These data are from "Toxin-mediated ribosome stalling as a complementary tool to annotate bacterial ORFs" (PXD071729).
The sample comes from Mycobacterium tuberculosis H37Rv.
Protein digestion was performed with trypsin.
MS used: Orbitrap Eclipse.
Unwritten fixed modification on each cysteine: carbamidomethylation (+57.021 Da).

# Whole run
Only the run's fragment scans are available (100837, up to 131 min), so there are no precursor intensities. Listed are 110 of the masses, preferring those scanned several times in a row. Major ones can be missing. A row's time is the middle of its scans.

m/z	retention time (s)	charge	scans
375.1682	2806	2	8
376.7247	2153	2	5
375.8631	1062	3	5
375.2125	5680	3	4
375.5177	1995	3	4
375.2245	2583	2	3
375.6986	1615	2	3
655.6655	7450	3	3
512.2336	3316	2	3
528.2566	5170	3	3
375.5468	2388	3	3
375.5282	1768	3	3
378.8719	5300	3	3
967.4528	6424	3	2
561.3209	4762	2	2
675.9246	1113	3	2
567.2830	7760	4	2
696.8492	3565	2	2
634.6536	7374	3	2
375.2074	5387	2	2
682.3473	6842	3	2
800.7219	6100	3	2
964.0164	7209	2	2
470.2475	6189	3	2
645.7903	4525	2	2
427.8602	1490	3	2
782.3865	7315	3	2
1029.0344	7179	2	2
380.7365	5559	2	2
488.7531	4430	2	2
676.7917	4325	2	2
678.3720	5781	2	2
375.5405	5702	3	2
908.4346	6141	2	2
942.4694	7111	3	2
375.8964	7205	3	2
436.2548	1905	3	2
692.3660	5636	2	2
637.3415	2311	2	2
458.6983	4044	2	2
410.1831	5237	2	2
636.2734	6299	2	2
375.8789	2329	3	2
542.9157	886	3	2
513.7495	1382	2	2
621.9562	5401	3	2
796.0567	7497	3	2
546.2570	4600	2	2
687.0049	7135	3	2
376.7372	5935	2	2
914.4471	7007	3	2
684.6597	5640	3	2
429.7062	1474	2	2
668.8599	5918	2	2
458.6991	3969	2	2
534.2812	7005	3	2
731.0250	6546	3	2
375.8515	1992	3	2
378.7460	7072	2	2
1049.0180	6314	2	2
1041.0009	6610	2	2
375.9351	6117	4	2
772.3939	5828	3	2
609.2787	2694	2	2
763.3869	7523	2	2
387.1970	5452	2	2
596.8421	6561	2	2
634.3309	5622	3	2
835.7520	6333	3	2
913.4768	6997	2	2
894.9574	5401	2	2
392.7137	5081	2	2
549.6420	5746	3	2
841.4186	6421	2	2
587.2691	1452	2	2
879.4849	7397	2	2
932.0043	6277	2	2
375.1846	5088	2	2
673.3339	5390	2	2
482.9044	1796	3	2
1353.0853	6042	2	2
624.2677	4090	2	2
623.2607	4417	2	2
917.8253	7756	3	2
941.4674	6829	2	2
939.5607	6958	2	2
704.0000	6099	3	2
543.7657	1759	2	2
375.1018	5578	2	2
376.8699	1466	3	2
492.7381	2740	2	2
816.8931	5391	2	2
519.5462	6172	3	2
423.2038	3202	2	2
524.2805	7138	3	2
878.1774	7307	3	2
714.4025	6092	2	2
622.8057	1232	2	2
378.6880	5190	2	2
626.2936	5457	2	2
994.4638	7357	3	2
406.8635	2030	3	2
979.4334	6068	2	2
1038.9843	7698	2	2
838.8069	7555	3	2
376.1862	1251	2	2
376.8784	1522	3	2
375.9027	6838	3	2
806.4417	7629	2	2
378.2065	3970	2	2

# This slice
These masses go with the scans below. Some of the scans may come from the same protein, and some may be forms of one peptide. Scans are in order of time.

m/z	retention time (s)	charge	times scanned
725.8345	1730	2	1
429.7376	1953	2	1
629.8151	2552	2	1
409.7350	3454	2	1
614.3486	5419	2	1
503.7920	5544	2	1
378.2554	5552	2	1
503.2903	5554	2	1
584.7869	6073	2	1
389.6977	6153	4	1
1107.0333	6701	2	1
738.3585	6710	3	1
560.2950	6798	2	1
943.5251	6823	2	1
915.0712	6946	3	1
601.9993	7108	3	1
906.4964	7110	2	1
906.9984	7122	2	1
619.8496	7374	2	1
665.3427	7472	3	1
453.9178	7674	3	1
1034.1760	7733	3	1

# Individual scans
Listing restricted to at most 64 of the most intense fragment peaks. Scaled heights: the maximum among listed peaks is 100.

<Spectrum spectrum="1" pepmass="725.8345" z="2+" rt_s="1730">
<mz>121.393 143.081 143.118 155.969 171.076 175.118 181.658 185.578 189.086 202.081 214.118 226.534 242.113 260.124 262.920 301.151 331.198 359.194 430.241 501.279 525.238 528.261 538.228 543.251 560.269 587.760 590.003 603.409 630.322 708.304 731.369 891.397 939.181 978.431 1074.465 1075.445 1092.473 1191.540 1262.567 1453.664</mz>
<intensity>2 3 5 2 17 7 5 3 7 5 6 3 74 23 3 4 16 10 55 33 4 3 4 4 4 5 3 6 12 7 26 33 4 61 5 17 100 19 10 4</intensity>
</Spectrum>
Ion assignments: y_1 = 175.12; y_4 = 430.24; y_5 = 501.28; y_6 = 630.32; y_7 = 731.37; y_8 = 891.40; y_9 = 978.43; y_10 = 1092.47; y_11 = 1191.54; y_12 = 1262.57; b_2 = 189.09; b_3 = 260.12; b_4 = 359.19; b_6 = 560.27; y_10-H2O = 1074.47; y_10-NH3 = 1075.45; y_10-NH3++ = 538.23; y_11-NH3++ = 587.76; b_2-H2O = 171.08; b_3-H2O = 242.11; a_4 = 331.20; int(NS) = 202.08; int(VN) = 214.12; int(VNS) = 301.15
Leading candidate: STAVNSCTEAPASR
ID confidence: 0.99
Source protein: carbonic anhydrase (Rv3273, P96878)

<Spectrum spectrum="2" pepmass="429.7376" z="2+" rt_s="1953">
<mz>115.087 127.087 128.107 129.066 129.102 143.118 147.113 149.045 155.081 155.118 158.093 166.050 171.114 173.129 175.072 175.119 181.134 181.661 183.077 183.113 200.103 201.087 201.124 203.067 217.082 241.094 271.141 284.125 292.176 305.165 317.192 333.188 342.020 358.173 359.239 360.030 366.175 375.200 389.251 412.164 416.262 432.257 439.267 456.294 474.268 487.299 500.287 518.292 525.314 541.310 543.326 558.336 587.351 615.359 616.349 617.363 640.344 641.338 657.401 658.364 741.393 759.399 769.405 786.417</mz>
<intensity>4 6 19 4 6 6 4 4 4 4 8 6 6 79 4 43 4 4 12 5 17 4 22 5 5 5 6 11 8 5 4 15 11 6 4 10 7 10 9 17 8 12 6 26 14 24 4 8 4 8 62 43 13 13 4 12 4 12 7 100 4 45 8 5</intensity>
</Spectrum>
Ion assignments: y_1 = 175.12; y_3 = 359.24; y_4 = 456.29; y_5 = 543.33; y_7 = 759.40; b_2 = 201.12; y_1-NH3 = 158.09; y_4-NH3 = 439.27; y_5-H2O = 525.31; y_6-H2O = 640.34; y_7-H2O = 741.39; b_2-H2O = 183.11; a_2 = 173.13; int(DS-CO) = 175.07; int(DS) = 203.07; int(TD) = 217.08
Leading candidate: VTDSPALR
ID confidence: 0.99
Source protein: CRISPR system Cms protein Csm5 (csm5, P9WJF5)
Probably mixed in: AQALVAER (2+, m/z 429.25): b_2 = 200.10; b_3 = 271.14; y_3 = 375.20; y_4 = 474.27; y_5 = 587.35

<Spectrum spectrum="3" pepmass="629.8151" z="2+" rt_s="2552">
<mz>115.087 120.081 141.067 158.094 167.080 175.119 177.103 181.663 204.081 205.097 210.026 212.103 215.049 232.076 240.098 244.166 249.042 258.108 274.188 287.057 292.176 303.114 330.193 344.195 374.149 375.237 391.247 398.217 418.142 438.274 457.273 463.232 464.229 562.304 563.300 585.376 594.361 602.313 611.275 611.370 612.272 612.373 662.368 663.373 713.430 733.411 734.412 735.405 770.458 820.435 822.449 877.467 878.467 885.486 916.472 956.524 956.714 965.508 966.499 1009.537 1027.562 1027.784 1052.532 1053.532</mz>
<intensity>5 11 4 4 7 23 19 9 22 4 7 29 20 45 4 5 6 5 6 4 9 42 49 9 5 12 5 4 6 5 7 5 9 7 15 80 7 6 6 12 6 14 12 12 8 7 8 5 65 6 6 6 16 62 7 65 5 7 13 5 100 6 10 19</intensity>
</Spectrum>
Ion assignments: y_1 = 175.12; y_2 = 274.19; y_3 = 375.24; y_5 = 585.38; y_6 = 713.43; y_7 = 770.46; y_8 = 885.49; y_9 = 956.52; y_10 = 1027.56; b_2 = 232.08; b_3 = 303.11; b_4 = 374.15; y_1-NH3 = 158.09; y_10-H2O = 1009.54; a_2 = 204.08; int(AAD) = 258.11; int(CAAD) = 418.14
Leading candidate: ACAADGQPITVR
ID confidence: 0.99
Source protein: Adenosine deaminase (add, P63907)

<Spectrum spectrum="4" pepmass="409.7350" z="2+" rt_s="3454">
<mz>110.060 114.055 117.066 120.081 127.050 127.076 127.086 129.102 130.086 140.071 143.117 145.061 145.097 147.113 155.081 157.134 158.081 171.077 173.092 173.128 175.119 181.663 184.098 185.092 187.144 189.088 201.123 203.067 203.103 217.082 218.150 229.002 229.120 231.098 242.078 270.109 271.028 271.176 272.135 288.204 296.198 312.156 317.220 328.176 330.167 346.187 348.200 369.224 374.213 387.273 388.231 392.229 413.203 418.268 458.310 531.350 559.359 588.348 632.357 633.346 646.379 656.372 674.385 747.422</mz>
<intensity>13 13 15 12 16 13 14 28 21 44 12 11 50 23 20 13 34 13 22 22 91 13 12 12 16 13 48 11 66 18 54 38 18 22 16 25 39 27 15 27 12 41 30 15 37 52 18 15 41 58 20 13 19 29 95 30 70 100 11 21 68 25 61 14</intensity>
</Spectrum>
Ion assignments: y_1 = 147.11; y_2 = 218.15; y_3 = 317.22; y_4 = 418.27; y_5 = 531.35; y_6 = 646.38; y_7 = 747.42; y_7++ = 374.21; b_2 = 173.09; y_1-H2O = 129.10; y_1-NH3 = 130.09; y_2-NH3 = 201.12; b_2-H2O = 155.08; b_3-H2O = 270.11; a_2 = 145.10; int(TDL-H2O) = 312.16; int(TDL) = 330.17
Leading candidate: ATDLTVAK
ID confidence: 0.99
Source protein: Thioredoxin (trxA, P9WG67)

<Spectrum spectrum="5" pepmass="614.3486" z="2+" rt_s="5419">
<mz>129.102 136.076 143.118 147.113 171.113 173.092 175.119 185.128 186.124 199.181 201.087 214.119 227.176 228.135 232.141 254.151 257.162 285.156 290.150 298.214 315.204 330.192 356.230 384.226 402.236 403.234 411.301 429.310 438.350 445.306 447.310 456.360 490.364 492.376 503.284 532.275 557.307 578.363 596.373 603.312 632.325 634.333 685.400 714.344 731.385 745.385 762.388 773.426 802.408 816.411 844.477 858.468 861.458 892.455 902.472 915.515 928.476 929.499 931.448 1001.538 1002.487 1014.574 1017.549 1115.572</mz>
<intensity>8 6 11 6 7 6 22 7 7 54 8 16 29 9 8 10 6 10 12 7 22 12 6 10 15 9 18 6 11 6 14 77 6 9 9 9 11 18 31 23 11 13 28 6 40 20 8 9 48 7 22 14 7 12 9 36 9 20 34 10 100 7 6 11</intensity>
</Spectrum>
Ion assignments: y_1 = 147.11; y_3 = 315.20; y_4 = 402.24; y_5 = 503.28; y_6 = 632.33; y_7 = 731.39; y_8 = 844.48; y_9 = 915.52; y_10 = 1014.57; b_3 = 214.12; b_5 = 384.23; b_7 = 596.37; y_1-H2O = 129.10; b_7-H2O = 578.36; a_3 = 186.12; a_5 = 356.23
Leading candidate: GGVVAIVETSPAK
ID confidence: 0.99
Source protein: carbonic anhydrase (Rv3273, P96878)
Probably mixed in: LLAEAQAELDR (2+, m/z 614.83): y_1 = 175.12; b_2 = 227.18; b_3 = 298.21; y_4 = 532.28; y_5 = 603.31; y_7 = 802.41; y_8 = 931.45; y_9 = 1002.49; y_10 = 1115.57

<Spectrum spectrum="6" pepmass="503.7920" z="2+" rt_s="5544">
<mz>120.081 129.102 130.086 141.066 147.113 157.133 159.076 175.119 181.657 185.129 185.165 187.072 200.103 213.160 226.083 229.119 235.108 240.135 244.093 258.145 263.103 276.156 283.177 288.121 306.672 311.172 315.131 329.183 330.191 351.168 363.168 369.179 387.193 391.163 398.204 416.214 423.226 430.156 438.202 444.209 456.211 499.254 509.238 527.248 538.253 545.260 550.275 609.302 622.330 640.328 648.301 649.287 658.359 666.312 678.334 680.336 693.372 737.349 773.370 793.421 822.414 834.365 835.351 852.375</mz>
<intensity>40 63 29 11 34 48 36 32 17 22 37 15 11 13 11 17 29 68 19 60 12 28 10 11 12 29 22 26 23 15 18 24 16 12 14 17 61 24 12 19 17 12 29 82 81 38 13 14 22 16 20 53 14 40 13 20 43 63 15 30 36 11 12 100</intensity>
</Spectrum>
Ion assignments: y_1 = 147.11; y_7 = 609.30; y_8 = 680.34; y_9 = 793.42; b_2 = 213.16; y_1-H2O = 129.10; y_1-NH3 = 130.09; a_2 = 185.17; immonium F = 120.08
Leading candidate: IVIAGGFGSGK with an M+1 precursor
ID confidence: 0.80
Close rivals: anything else (prob. 0.20)
Source protein: Probable ATP/GTP-binding protein (Rv3362c, O50391), if the peptide is right

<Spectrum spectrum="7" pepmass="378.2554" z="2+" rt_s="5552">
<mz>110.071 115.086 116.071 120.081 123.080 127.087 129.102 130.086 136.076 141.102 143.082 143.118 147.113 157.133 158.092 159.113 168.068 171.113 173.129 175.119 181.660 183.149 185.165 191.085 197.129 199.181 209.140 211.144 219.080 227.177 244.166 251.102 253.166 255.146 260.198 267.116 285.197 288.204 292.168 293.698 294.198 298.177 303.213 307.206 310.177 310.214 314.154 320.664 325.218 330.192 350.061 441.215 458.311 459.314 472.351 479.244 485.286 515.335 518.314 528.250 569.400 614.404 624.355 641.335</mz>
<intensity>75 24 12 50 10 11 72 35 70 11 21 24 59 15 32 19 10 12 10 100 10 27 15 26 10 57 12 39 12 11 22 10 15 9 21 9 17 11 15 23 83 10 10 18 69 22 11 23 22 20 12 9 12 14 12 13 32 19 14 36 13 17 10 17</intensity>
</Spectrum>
Ion assignments: y_1 = 147.11; y_2 = 260.20; y_4 = 472.35; y_5 = 569.40; y_1-H2O = 129.10; y_1-NH3 = 130.09; a_2 = 159.11
Leading candidate: VSPLVLK
ID confidence: 0.90
Source protein: CRISPR system Cms protein Csm5 (csm5, P9WJF5)

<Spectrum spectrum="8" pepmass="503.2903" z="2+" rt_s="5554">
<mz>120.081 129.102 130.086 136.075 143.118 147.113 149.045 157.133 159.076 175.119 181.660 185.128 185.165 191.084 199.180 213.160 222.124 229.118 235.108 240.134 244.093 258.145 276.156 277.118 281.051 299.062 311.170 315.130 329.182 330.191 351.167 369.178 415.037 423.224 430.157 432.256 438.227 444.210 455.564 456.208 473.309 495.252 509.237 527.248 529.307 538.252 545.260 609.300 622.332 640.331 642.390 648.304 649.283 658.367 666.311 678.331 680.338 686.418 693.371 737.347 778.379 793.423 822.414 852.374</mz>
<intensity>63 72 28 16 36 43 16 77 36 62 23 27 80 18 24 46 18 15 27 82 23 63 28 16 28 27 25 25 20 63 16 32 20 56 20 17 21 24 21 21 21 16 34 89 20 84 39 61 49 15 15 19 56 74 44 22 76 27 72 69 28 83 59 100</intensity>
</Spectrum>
Ion assignments: y_1 = 147.11; y_5 = 495.25; y_7 = 609.30; y_8 = 680.34; y_9 = 793.42; b_2 = 213.16; y_1-H2O = 129.10; y_1-NH3 = 130.09; a_2 = 185.17; immonium F = 120.08
Leading candidate: IVIAGGFGSGK
ID confidence: 0.99
Source protein: Probable ATP/GTP-binding protein (Rv3362c, O50391)

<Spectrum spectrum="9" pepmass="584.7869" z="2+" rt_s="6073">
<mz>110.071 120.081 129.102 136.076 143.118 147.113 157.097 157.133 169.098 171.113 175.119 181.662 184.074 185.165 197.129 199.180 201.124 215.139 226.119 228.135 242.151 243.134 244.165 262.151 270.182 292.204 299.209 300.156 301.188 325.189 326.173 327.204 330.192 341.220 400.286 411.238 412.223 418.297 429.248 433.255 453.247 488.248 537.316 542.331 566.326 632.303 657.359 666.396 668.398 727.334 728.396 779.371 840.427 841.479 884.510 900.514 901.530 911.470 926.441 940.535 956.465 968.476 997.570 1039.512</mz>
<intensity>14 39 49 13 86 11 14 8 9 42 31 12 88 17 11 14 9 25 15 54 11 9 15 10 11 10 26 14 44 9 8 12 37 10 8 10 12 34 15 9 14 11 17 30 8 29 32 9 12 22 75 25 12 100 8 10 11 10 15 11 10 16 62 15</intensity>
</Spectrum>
Ion assignments: y_1 = 175.12; y_2 = 262.15; y_4 = 488.25; y_6 = 632.30; y_7 = 779.37; y_8 = 926.44; y_9 = 1039.51; b_2 = 243.13; a_2 = 215.14; immonium F = 120.08
Leading candidate: ELFFGSPESR
ID confidence: 0.90
Source protein: Uncharacterized protein Rv0885 (Rv0885, P9WKQ5) (or a close relative)
Probably mixed in: AVGVLADLQGPK (2+, m/z 584.34): y_1 = 147.11; b_2 = 171.11; b_3 = 228.14; y_2 = 244.17; y_3 = 301.19; b_4 = 327.20; y_4 = 429.25; y_5 = 542.33; y_6 = 657.36; y_7 = 728.40; y_8 = 841.48; y_10 = 997.57

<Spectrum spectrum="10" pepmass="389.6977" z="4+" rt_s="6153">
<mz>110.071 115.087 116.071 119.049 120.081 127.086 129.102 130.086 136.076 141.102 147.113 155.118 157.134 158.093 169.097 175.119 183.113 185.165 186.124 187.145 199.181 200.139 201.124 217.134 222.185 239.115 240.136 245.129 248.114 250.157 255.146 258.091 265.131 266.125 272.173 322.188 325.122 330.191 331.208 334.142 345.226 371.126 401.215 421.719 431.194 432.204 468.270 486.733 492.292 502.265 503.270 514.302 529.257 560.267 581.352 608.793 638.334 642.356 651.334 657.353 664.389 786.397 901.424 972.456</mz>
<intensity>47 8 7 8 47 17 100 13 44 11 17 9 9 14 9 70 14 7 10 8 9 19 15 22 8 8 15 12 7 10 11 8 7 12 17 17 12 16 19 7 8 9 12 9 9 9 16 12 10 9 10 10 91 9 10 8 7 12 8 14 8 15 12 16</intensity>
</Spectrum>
Ion assignments: y_1 = 175.12; y_2 = 272.17; y_3 = 432.20; y_4 = 529.26; y_4++ = 265.13; y_5 = 657.35; y_6 = 786.40; y_7 = 901.42; y_8 = 972.46; y_8++ = 486.73; y_9++ = 560.27; y_10++ = 608.79; y_1-NH3 = 158.09; y_2-NH3 = 255.15; b_4-H2O = 322.19; b_7-NH3 = 638.33; a_2 = 127.09; int(FAD) = 334.14; int(PFAD) = 431.19; immonium F = 120.08
Leading candidate: GPGKPFADEKPCPR
ID confidence: 0.99
Source protein: Uncharacterized protein Rv0738 (Rv0738, P9WKS3)

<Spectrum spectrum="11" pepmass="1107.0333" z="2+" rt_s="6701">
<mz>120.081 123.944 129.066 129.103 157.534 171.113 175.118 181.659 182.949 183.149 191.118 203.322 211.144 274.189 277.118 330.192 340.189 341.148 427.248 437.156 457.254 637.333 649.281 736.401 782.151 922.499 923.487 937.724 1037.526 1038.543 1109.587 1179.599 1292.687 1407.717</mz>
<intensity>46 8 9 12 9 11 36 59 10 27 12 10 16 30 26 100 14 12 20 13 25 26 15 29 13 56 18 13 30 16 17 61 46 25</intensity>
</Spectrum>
Ion assignments: y_1 = 175.12; y_2 = 274.19; y_5 = 637.33; y_6 = 736.40; y_8 = 922.50; y_9 = 1037.53; y_11 = 1179.60; y_12 = 1292.69; y_13 = 1407.72; b_2 = 171.11; int(FE) = 277.12; immonium F = 120.08
Leading candidate: VAFECAQDLAADSVVYAEVR
ID confidence: 0.99
Source protein: Adenosine deaminase (add, P63907)

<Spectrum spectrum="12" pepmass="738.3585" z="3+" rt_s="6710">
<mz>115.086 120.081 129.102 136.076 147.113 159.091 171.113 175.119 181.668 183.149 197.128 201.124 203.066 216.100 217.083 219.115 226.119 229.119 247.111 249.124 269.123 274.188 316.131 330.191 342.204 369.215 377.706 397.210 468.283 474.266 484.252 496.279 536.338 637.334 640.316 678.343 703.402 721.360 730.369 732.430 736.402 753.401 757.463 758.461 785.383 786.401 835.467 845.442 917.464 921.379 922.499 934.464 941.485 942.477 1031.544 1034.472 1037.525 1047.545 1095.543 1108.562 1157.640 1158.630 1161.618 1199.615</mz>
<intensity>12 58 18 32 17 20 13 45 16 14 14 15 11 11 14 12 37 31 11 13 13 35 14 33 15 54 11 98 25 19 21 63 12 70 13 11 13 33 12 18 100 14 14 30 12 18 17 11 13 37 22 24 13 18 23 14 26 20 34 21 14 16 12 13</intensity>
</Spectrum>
Same neutral mass as scan 11, in a different charge state and at about the same time. Shared peaks include that scan's b_2, y_1, y_2, y_5, y_6, y_8 and y_9.
Ion assignments: y_1 = 175.12; y_2 = 274.19; y_4 = 474.27; y_5 = 637.33; y_6 = 736.40; y_7 = 835.47; y_8 = 922.50; y_9 = 1037.53; y_10 = 1108.56; b_2 = 171.11; b_8 = 921.38; b_9 = 1034.47; immonium F = 120.08; immonium Y = 136.08
Leading candidate: VAFECAQDLAADSVVYAEVR
ID confidence: 0.99
Source protein: Adenosine deaminase (add, P63907)

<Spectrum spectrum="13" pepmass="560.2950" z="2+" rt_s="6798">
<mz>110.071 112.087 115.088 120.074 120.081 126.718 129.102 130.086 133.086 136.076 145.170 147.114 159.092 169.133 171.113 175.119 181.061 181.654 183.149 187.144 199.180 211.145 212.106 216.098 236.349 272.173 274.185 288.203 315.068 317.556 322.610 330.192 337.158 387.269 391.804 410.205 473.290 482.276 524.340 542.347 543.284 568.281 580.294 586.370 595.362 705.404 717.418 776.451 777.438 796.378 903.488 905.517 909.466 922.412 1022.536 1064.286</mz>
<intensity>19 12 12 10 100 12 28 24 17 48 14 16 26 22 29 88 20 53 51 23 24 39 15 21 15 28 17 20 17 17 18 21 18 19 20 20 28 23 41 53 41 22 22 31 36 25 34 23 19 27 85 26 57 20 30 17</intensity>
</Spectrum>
Ion assignments: y_1 = 175.12; y_2 = 288.20; y_4 = 473.29; y_5 = 586.37; y_6 = 717.42; y_7 = 903.49; b_2 = 216.10; immonium R-NH3 = 112.09; immonium W = 159.09
Leading candidate: SQWMLANLR with an M+1 precursor
ID confidence: 0.99
Source protein: carbonic anhydrase (Rv3273, P96878)

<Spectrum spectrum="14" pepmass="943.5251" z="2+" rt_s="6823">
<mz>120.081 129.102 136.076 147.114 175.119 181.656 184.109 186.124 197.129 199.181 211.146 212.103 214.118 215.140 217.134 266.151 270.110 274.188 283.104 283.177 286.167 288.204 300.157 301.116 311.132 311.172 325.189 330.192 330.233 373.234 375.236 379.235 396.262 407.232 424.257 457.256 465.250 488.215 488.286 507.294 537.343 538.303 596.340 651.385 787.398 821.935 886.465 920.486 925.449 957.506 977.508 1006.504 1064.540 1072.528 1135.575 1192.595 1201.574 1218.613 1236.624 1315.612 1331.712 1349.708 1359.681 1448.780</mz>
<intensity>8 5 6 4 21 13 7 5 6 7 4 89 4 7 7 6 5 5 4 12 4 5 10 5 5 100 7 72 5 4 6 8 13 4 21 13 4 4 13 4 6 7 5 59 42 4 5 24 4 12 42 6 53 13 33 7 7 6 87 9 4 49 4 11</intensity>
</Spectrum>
Ion assignments: y_1 = 175.12; y_2 = 274.19; y_3 = 375.24; y_4 = 538.30; y_5 = 651.39; y_8 = 920.49; y_9 = 977.51; y_10 = 1064.54; y_11 = 1135.58; y_12 = 1236.62; y_13 = 1349.71; y_14 = 1448.78; b_5 = 537.34; y_16-NH3++ = 821.94; b_14-NH3 = 1331.71; a_2 = 199.18; int(PN-CO) = 184.11; int(NV-CO) = 186.12; int(IT-H2O) = 197.13; int(LP) = 211.15; int(PN) = 212.10; int(NV) = 214.12; int(IT) = 215.14; int(PGD) = 270.11; int(PNV) = 311.17; int(LPN) = 325.19; int(LPNV) = 424.26; int(PNVITA) = 596.34; immonium Y = 136.08
Leading candidate: ILPNVITASGPGDLYTVR
ID confidence: 0.99
Source protein: carbonic anhydrase (Rv3273, P96878)

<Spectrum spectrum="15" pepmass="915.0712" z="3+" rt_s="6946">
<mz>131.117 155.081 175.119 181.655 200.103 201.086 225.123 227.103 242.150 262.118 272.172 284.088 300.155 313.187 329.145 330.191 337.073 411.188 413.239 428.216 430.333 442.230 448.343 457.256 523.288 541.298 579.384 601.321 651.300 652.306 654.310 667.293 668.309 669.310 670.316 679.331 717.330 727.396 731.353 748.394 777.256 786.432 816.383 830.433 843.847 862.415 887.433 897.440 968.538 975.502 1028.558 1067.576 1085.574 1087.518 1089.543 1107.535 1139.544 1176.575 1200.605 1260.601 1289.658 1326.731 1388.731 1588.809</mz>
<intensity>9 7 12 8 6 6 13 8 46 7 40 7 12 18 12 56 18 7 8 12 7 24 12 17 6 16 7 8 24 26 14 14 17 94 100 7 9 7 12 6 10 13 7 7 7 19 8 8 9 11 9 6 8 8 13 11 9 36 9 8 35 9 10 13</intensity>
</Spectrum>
Ion assignments: y_1 = 175.12; y_2 = 272.17; y_7 = 816.38; y_8 = 887.43; y_11 = 1260.60; b_2 = 262.12
Leading candidate: NFNPYTDIDWESPEFAVTDNDPR with an M+1 precursor
ID confidence: 0.70
Close rivals: anything else (prob. 0.30)
Source protein: Uncharacterized protein Rv0885 (Rv0885, P9WKQ5) (or a close relative), if the peptide is right

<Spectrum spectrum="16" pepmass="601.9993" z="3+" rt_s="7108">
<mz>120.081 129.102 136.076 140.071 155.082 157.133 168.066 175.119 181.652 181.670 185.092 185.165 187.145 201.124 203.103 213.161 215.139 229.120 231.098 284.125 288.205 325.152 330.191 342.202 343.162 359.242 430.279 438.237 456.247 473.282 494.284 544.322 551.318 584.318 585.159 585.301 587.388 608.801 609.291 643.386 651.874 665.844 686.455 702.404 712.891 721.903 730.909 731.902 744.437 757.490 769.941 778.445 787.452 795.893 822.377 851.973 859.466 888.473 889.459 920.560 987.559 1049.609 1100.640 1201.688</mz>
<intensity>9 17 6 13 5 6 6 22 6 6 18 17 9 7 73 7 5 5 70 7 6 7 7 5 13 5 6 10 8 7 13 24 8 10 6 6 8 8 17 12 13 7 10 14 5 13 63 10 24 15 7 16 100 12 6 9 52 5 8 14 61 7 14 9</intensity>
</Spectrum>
Ion assignments: y_1 = 175.12; y_2 = 288.21; y_3 = 359.24; y_4 = 430.28; y_5 = 544.32; y_6 = 643.39; y_7 = 744.44; y_8 = 859.47; y_9 = 987.56; y_9++ = 494.28; y_10 = 1100.64; y_11 = 1201.69; y_12++ = 651.87; y_13++ = 702.40; y_14++ = 730.91; y_15++ = 787.45; y_16++ = 851.97; b_2 = 231.10; y_14-H2O++ = 721.90; y_15-H2O++ = 778.45; a_2 = 203.10; int(TI-CO) = 187.15; int(TV) = 201.12; int(TI) = 215.14
Leading candidate: TELGTTTIKDTVNAALR
ID confidence: 0.99
Source protein: Putative antitoxin VapB51 (vapB51, I6WXS6)

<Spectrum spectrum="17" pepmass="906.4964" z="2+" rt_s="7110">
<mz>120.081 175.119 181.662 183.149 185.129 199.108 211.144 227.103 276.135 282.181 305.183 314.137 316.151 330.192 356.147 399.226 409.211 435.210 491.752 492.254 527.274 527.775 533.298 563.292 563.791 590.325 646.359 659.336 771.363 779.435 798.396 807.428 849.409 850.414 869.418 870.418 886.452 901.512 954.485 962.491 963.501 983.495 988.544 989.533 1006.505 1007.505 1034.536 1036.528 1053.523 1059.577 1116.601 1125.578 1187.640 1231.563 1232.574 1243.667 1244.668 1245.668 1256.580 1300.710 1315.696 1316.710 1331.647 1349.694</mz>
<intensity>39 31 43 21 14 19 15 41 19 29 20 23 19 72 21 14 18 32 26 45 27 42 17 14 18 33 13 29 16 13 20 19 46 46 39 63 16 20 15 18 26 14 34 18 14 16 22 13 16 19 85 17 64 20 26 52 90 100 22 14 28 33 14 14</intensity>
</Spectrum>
Ion assignments: y_1 = 175.12; y_9 = 901.51; y_10 = 988.54; y_11 = 1059.58; y_12 = 1116.60; y_13 = 1187.64; y_17++ = 807.43
Leading candidate: VVPESLAGASAAIEAVTAR
ID confidence: 0.99
Source protein: PE family immunomodulator PE15 (PE15, P9WIH1)
Probably mixed in: VPGGSGGGSAAALAAFQAPLAIGSDTGGSIR (3+, m/z 905.14): y_6 = 590.33; y_9 = 849.41; y_10 = 962.49; y_13 = 1243.67

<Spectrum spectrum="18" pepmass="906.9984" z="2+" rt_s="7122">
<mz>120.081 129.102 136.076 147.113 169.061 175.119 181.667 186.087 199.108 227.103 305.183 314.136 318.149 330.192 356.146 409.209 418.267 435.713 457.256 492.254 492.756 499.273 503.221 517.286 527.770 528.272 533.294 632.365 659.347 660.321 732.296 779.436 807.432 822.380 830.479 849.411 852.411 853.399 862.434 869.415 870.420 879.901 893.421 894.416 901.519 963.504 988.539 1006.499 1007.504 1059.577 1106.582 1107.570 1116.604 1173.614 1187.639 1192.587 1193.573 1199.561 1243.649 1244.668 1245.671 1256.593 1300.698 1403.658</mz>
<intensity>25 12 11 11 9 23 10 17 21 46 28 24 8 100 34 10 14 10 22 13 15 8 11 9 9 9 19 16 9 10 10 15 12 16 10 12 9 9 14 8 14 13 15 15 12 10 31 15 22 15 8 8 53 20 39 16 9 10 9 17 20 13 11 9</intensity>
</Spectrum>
Ion assignments: y_1 = 175.12; y_8 = 830.48; y_9 = 901.52; y_10 = 988.54; y_11 = 1059.58; y_12 = 1116.60; y_13 = 1187.64; y_14 = 1300.70; y_17++ = 807.43
Leading candidate: VVPESLAGASAAIEAVTAR with an M+1 precursor
ID confidence: 0.99
Source protein: PE family immunomodulator PE15 (PE15, P9WIH1)

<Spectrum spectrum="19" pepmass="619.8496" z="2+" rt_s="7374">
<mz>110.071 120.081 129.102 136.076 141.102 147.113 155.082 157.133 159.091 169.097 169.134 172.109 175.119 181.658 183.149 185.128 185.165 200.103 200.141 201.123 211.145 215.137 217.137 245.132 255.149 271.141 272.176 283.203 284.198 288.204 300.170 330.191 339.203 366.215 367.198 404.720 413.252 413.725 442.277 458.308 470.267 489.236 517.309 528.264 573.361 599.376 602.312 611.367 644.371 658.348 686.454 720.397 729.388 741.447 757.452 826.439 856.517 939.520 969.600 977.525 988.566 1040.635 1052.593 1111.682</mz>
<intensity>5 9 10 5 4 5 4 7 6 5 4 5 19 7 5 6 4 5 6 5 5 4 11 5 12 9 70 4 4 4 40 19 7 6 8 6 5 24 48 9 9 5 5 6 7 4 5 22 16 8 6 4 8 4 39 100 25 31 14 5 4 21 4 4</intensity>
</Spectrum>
Ion assignments: y_1 = 175.12; y_4 = 442.28; y_6 = 658.35; y_7 = 729.39; y_8 = 826.44; y_8++ = 413.73; y_9 = 939.52; y_9++ = 470.27; b_2 = 300.17; b_3 = 413.25; y_8-H2O++ = 404.72; a_2 = 272.18; int(PA-CO) = 141.10; int(PA) = 169.10; int(LP-CO) = 183.15; int(LP) = 211.15; immonium W = 159.09
Leading candidate: WILPATDPLGR
ID confidence: 0.99
Source protein: Uncharacterized protein Rv0885 (Rv0885, P9WKQ5) (or a close relative)
Probably mixed in: QAALVLADALVR (2+, m/z 620.38): b_2 = 200.10; b_3 = 271.14; y_4 = 458.31; y_6 = 644.37; y_7 = 757.45; y_11 = 1111.68

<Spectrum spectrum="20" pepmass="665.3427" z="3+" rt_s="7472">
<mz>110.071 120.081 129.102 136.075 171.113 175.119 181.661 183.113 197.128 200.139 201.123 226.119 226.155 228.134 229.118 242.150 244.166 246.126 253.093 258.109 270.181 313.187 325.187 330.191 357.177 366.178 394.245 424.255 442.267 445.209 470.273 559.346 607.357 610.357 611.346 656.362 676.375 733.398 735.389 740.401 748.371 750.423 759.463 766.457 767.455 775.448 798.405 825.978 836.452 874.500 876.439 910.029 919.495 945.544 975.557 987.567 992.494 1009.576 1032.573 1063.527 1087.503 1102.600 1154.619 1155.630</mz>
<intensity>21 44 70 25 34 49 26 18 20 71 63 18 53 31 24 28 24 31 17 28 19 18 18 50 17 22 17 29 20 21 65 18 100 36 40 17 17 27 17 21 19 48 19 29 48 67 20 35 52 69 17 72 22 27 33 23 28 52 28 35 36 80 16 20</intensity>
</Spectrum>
Ion assignments: y_1 = 175.12; y_4 = 470.27; y_7 = 735.39; y_10 = 992.49; y_11 = 1063.53; y_15++ = 748.37; b_2-H2O = 226.12; immonium H = 110.07; immonium F = 120.08
Leading candidate: DKGVVGFDIAGAEAGHPPTR
ID confidence: 0.90
Source protein: Adenosine deaminase (add, P63907)
Probably mixed in: IGVAADIGAAPAPKPAPKPVPEPAPTPK (4+, m/z 665.13): b_2 = 171.11; y_2 = 244.17; b_3 = 270.18; y_4 = 442.27; y_6 = 610.36; y_8 = 836.45; y_10 = 1032.57

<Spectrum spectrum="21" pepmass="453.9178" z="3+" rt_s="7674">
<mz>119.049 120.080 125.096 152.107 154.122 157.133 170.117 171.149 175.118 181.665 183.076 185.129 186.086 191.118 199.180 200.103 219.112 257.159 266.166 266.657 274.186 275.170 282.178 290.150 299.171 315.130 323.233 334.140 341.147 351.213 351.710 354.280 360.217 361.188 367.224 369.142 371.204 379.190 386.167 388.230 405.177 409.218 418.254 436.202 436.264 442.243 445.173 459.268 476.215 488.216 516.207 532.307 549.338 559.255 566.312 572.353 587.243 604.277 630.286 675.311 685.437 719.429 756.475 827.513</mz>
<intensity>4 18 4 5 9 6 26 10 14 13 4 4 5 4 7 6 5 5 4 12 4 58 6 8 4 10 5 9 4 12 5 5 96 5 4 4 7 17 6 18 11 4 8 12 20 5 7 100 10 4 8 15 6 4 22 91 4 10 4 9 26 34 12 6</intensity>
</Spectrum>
Ion assignments: y_1 = 175.12; y_2 = 274.19; y_3 = 388.23; y_4 = 459.27; y_5 = 572.35; y_6 = 685.44; y_7 = 756.48; y_8 = 827.51; b_2 = 200.10; b_3 = 315.13; b_4 = 386.17; b_6 = 604.28; b_7 = 675.31; y_2-NH3 = 257.16; y_3-NH3 = 371.20; y_4-NH3 = 442.24; b_2-NH3 = 183.08; b_4-NH3 = 369.14; b_5-NH3 = 516.21; b_6-NH3 = 587.24; int(AL-CO) = 157.13; int(AL) = 185.13; int(AN) = 186.09; int(AF-CO) = 191.12; int(AF) = 219.11; int(AFA) = 290.15; int(LAN) = 299.17; int(DAF) = 334.14; int(AFAA) = 361.19; int(DAFA) = 405.18; immonium F = 120.08
Leading candidate: AQDAFAALLANVR
ID confidence: 0.99
Source protein: Uncharacterized protein Rv0738 (Rv0738, P9WKS3)

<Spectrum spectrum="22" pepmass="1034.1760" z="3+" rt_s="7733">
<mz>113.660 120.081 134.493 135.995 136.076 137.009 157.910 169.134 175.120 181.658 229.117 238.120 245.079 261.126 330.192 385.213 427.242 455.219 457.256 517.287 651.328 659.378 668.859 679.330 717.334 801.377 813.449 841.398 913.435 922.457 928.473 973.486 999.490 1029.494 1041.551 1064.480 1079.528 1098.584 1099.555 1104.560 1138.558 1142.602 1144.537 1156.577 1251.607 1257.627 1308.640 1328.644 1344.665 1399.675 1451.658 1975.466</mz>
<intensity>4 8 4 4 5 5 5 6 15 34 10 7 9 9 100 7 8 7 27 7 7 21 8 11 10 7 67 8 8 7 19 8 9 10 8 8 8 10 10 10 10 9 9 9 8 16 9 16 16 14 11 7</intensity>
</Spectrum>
Ion assignments: y_1 = 175.12; y_7 = 813.45; y_8 = 928.47; y_9 = 1041.55; y_10 = 1156.58; y_12 = 1344.67; b_9 = 1029.49; b_10 = 1144.54; b_11 = 1257.63; b_12 = 1328.64; b_13 = 1399.68; b_18++ = 922.46; y_3-H2O = 385.21; y_10-H2O = 1138.56; b_18-H2O++ = 913.44
Leading candidate: TTDVLTHAW[Trp->Kynurenin]DLAAATGQSTDLDPELAVER
ID confidence: 0.35
Close rivals: anything else (prob. 0.65)
Source protein: Uncharacterized protein Rv0738 (Rv0738, P9WKS3), if the peptide is right

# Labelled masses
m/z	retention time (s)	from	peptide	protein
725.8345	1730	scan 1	STAVNSCTEAPASR	carbonic anhydrase (P96878)
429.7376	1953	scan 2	VTDSPALR	csm5
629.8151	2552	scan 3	ACAADGQPITVR	add
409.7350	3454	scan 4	ATDLTVAK	trxA
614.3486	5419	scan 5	GGVVAIVETSPAK	carbonic anhydrase (P96878)
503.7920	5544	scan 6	IVIAGGFGSGK with an M+1 precursor (uncertain)	Probable ATP/GTP-binding protein (O50391), if the peptide is right
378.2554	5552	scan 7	VSPLVLK	csm5
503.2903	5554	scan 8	IVIAGGFGSGK	Probable ATP/GTP-binding protein (O50391)
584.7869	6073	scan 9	ELFFGSPESR	Rv0885 (or a close relative)
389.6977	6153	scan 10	GPGKPFADEKPCPR	Rv0738
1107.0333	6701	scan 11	VAFECAQDLAADSVVYAEVR	add
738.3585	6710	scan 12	VAFECAQDLAADSVVYAEVR	add
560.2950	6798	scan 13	SQWMLANLR with an M+1 precursor	carbonic anhydrase (P96878)
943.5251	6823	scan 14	ILPNVITASGPGDLYTVR	carbonic anhydrase (P96878)
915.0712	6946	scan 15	NFNPYTDIDWESPEFAVTDNDPR with an M+1 precursor (uncertain)	Rv0885 (or a close relative), if the peptide is right
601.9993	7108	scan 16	TELGTTTIKDTVNAALR	vapB51
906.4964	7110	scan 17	VVPESLAGASAAIEAVTAR	PE15
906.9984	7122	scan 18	VVPESLAGASAAIEAVTAR with an M+1 precursor	PE15
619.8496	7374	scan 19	WILPATDPLGR	Rv0885 (or a close relative)
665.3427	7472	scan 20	DKGVVGFDIAGAEAGHPPTR	add
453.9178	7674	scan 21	AQDAFAALLANVR	Rv0738
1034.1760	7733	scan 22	TTDVLTHAW[Trp->Kynurenin]DLAAATGQSTDLDPELAVER (only a guess)	Rv0738, if the peptide is right

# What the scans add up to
- Scans 1, 5, 13 and 14: 4 peptides of carbonic anhydrase (Rv3273, P96878). These scans cover residues 10-32, 501-513 and 589-606 of its 764 residues.
- Scans 2 and 7: 2 peptides of CRISPR system Cms protein Csm5 (csm5, P9WJF5). These scans cover residues 207-214 and 347-353 of its 375 residues.
- Scans 3, 11, 12 and 20: 3 peptides of Adenosine deaminase (add, P63907). These scans cover residues 87-106, 136-147 and 171-190 of its 365 residues.
- Scans 9 and 19: 2 peptides of Uncharacterized protein Rv0885 (Rv0885, P9WKQ5). These scans cover residues 60-70 and 276-285 of its 340 residues. Each could also come from a close relative. Scan 15 may belong here too.
- Scans 10 and 21: 2 peptides of Uncharacterized protein Rv0738 (Rv0738, P9WKS3). These scans cover residues 10-22 and 152-165 of its 182 residues. Scan 22 may belong here too.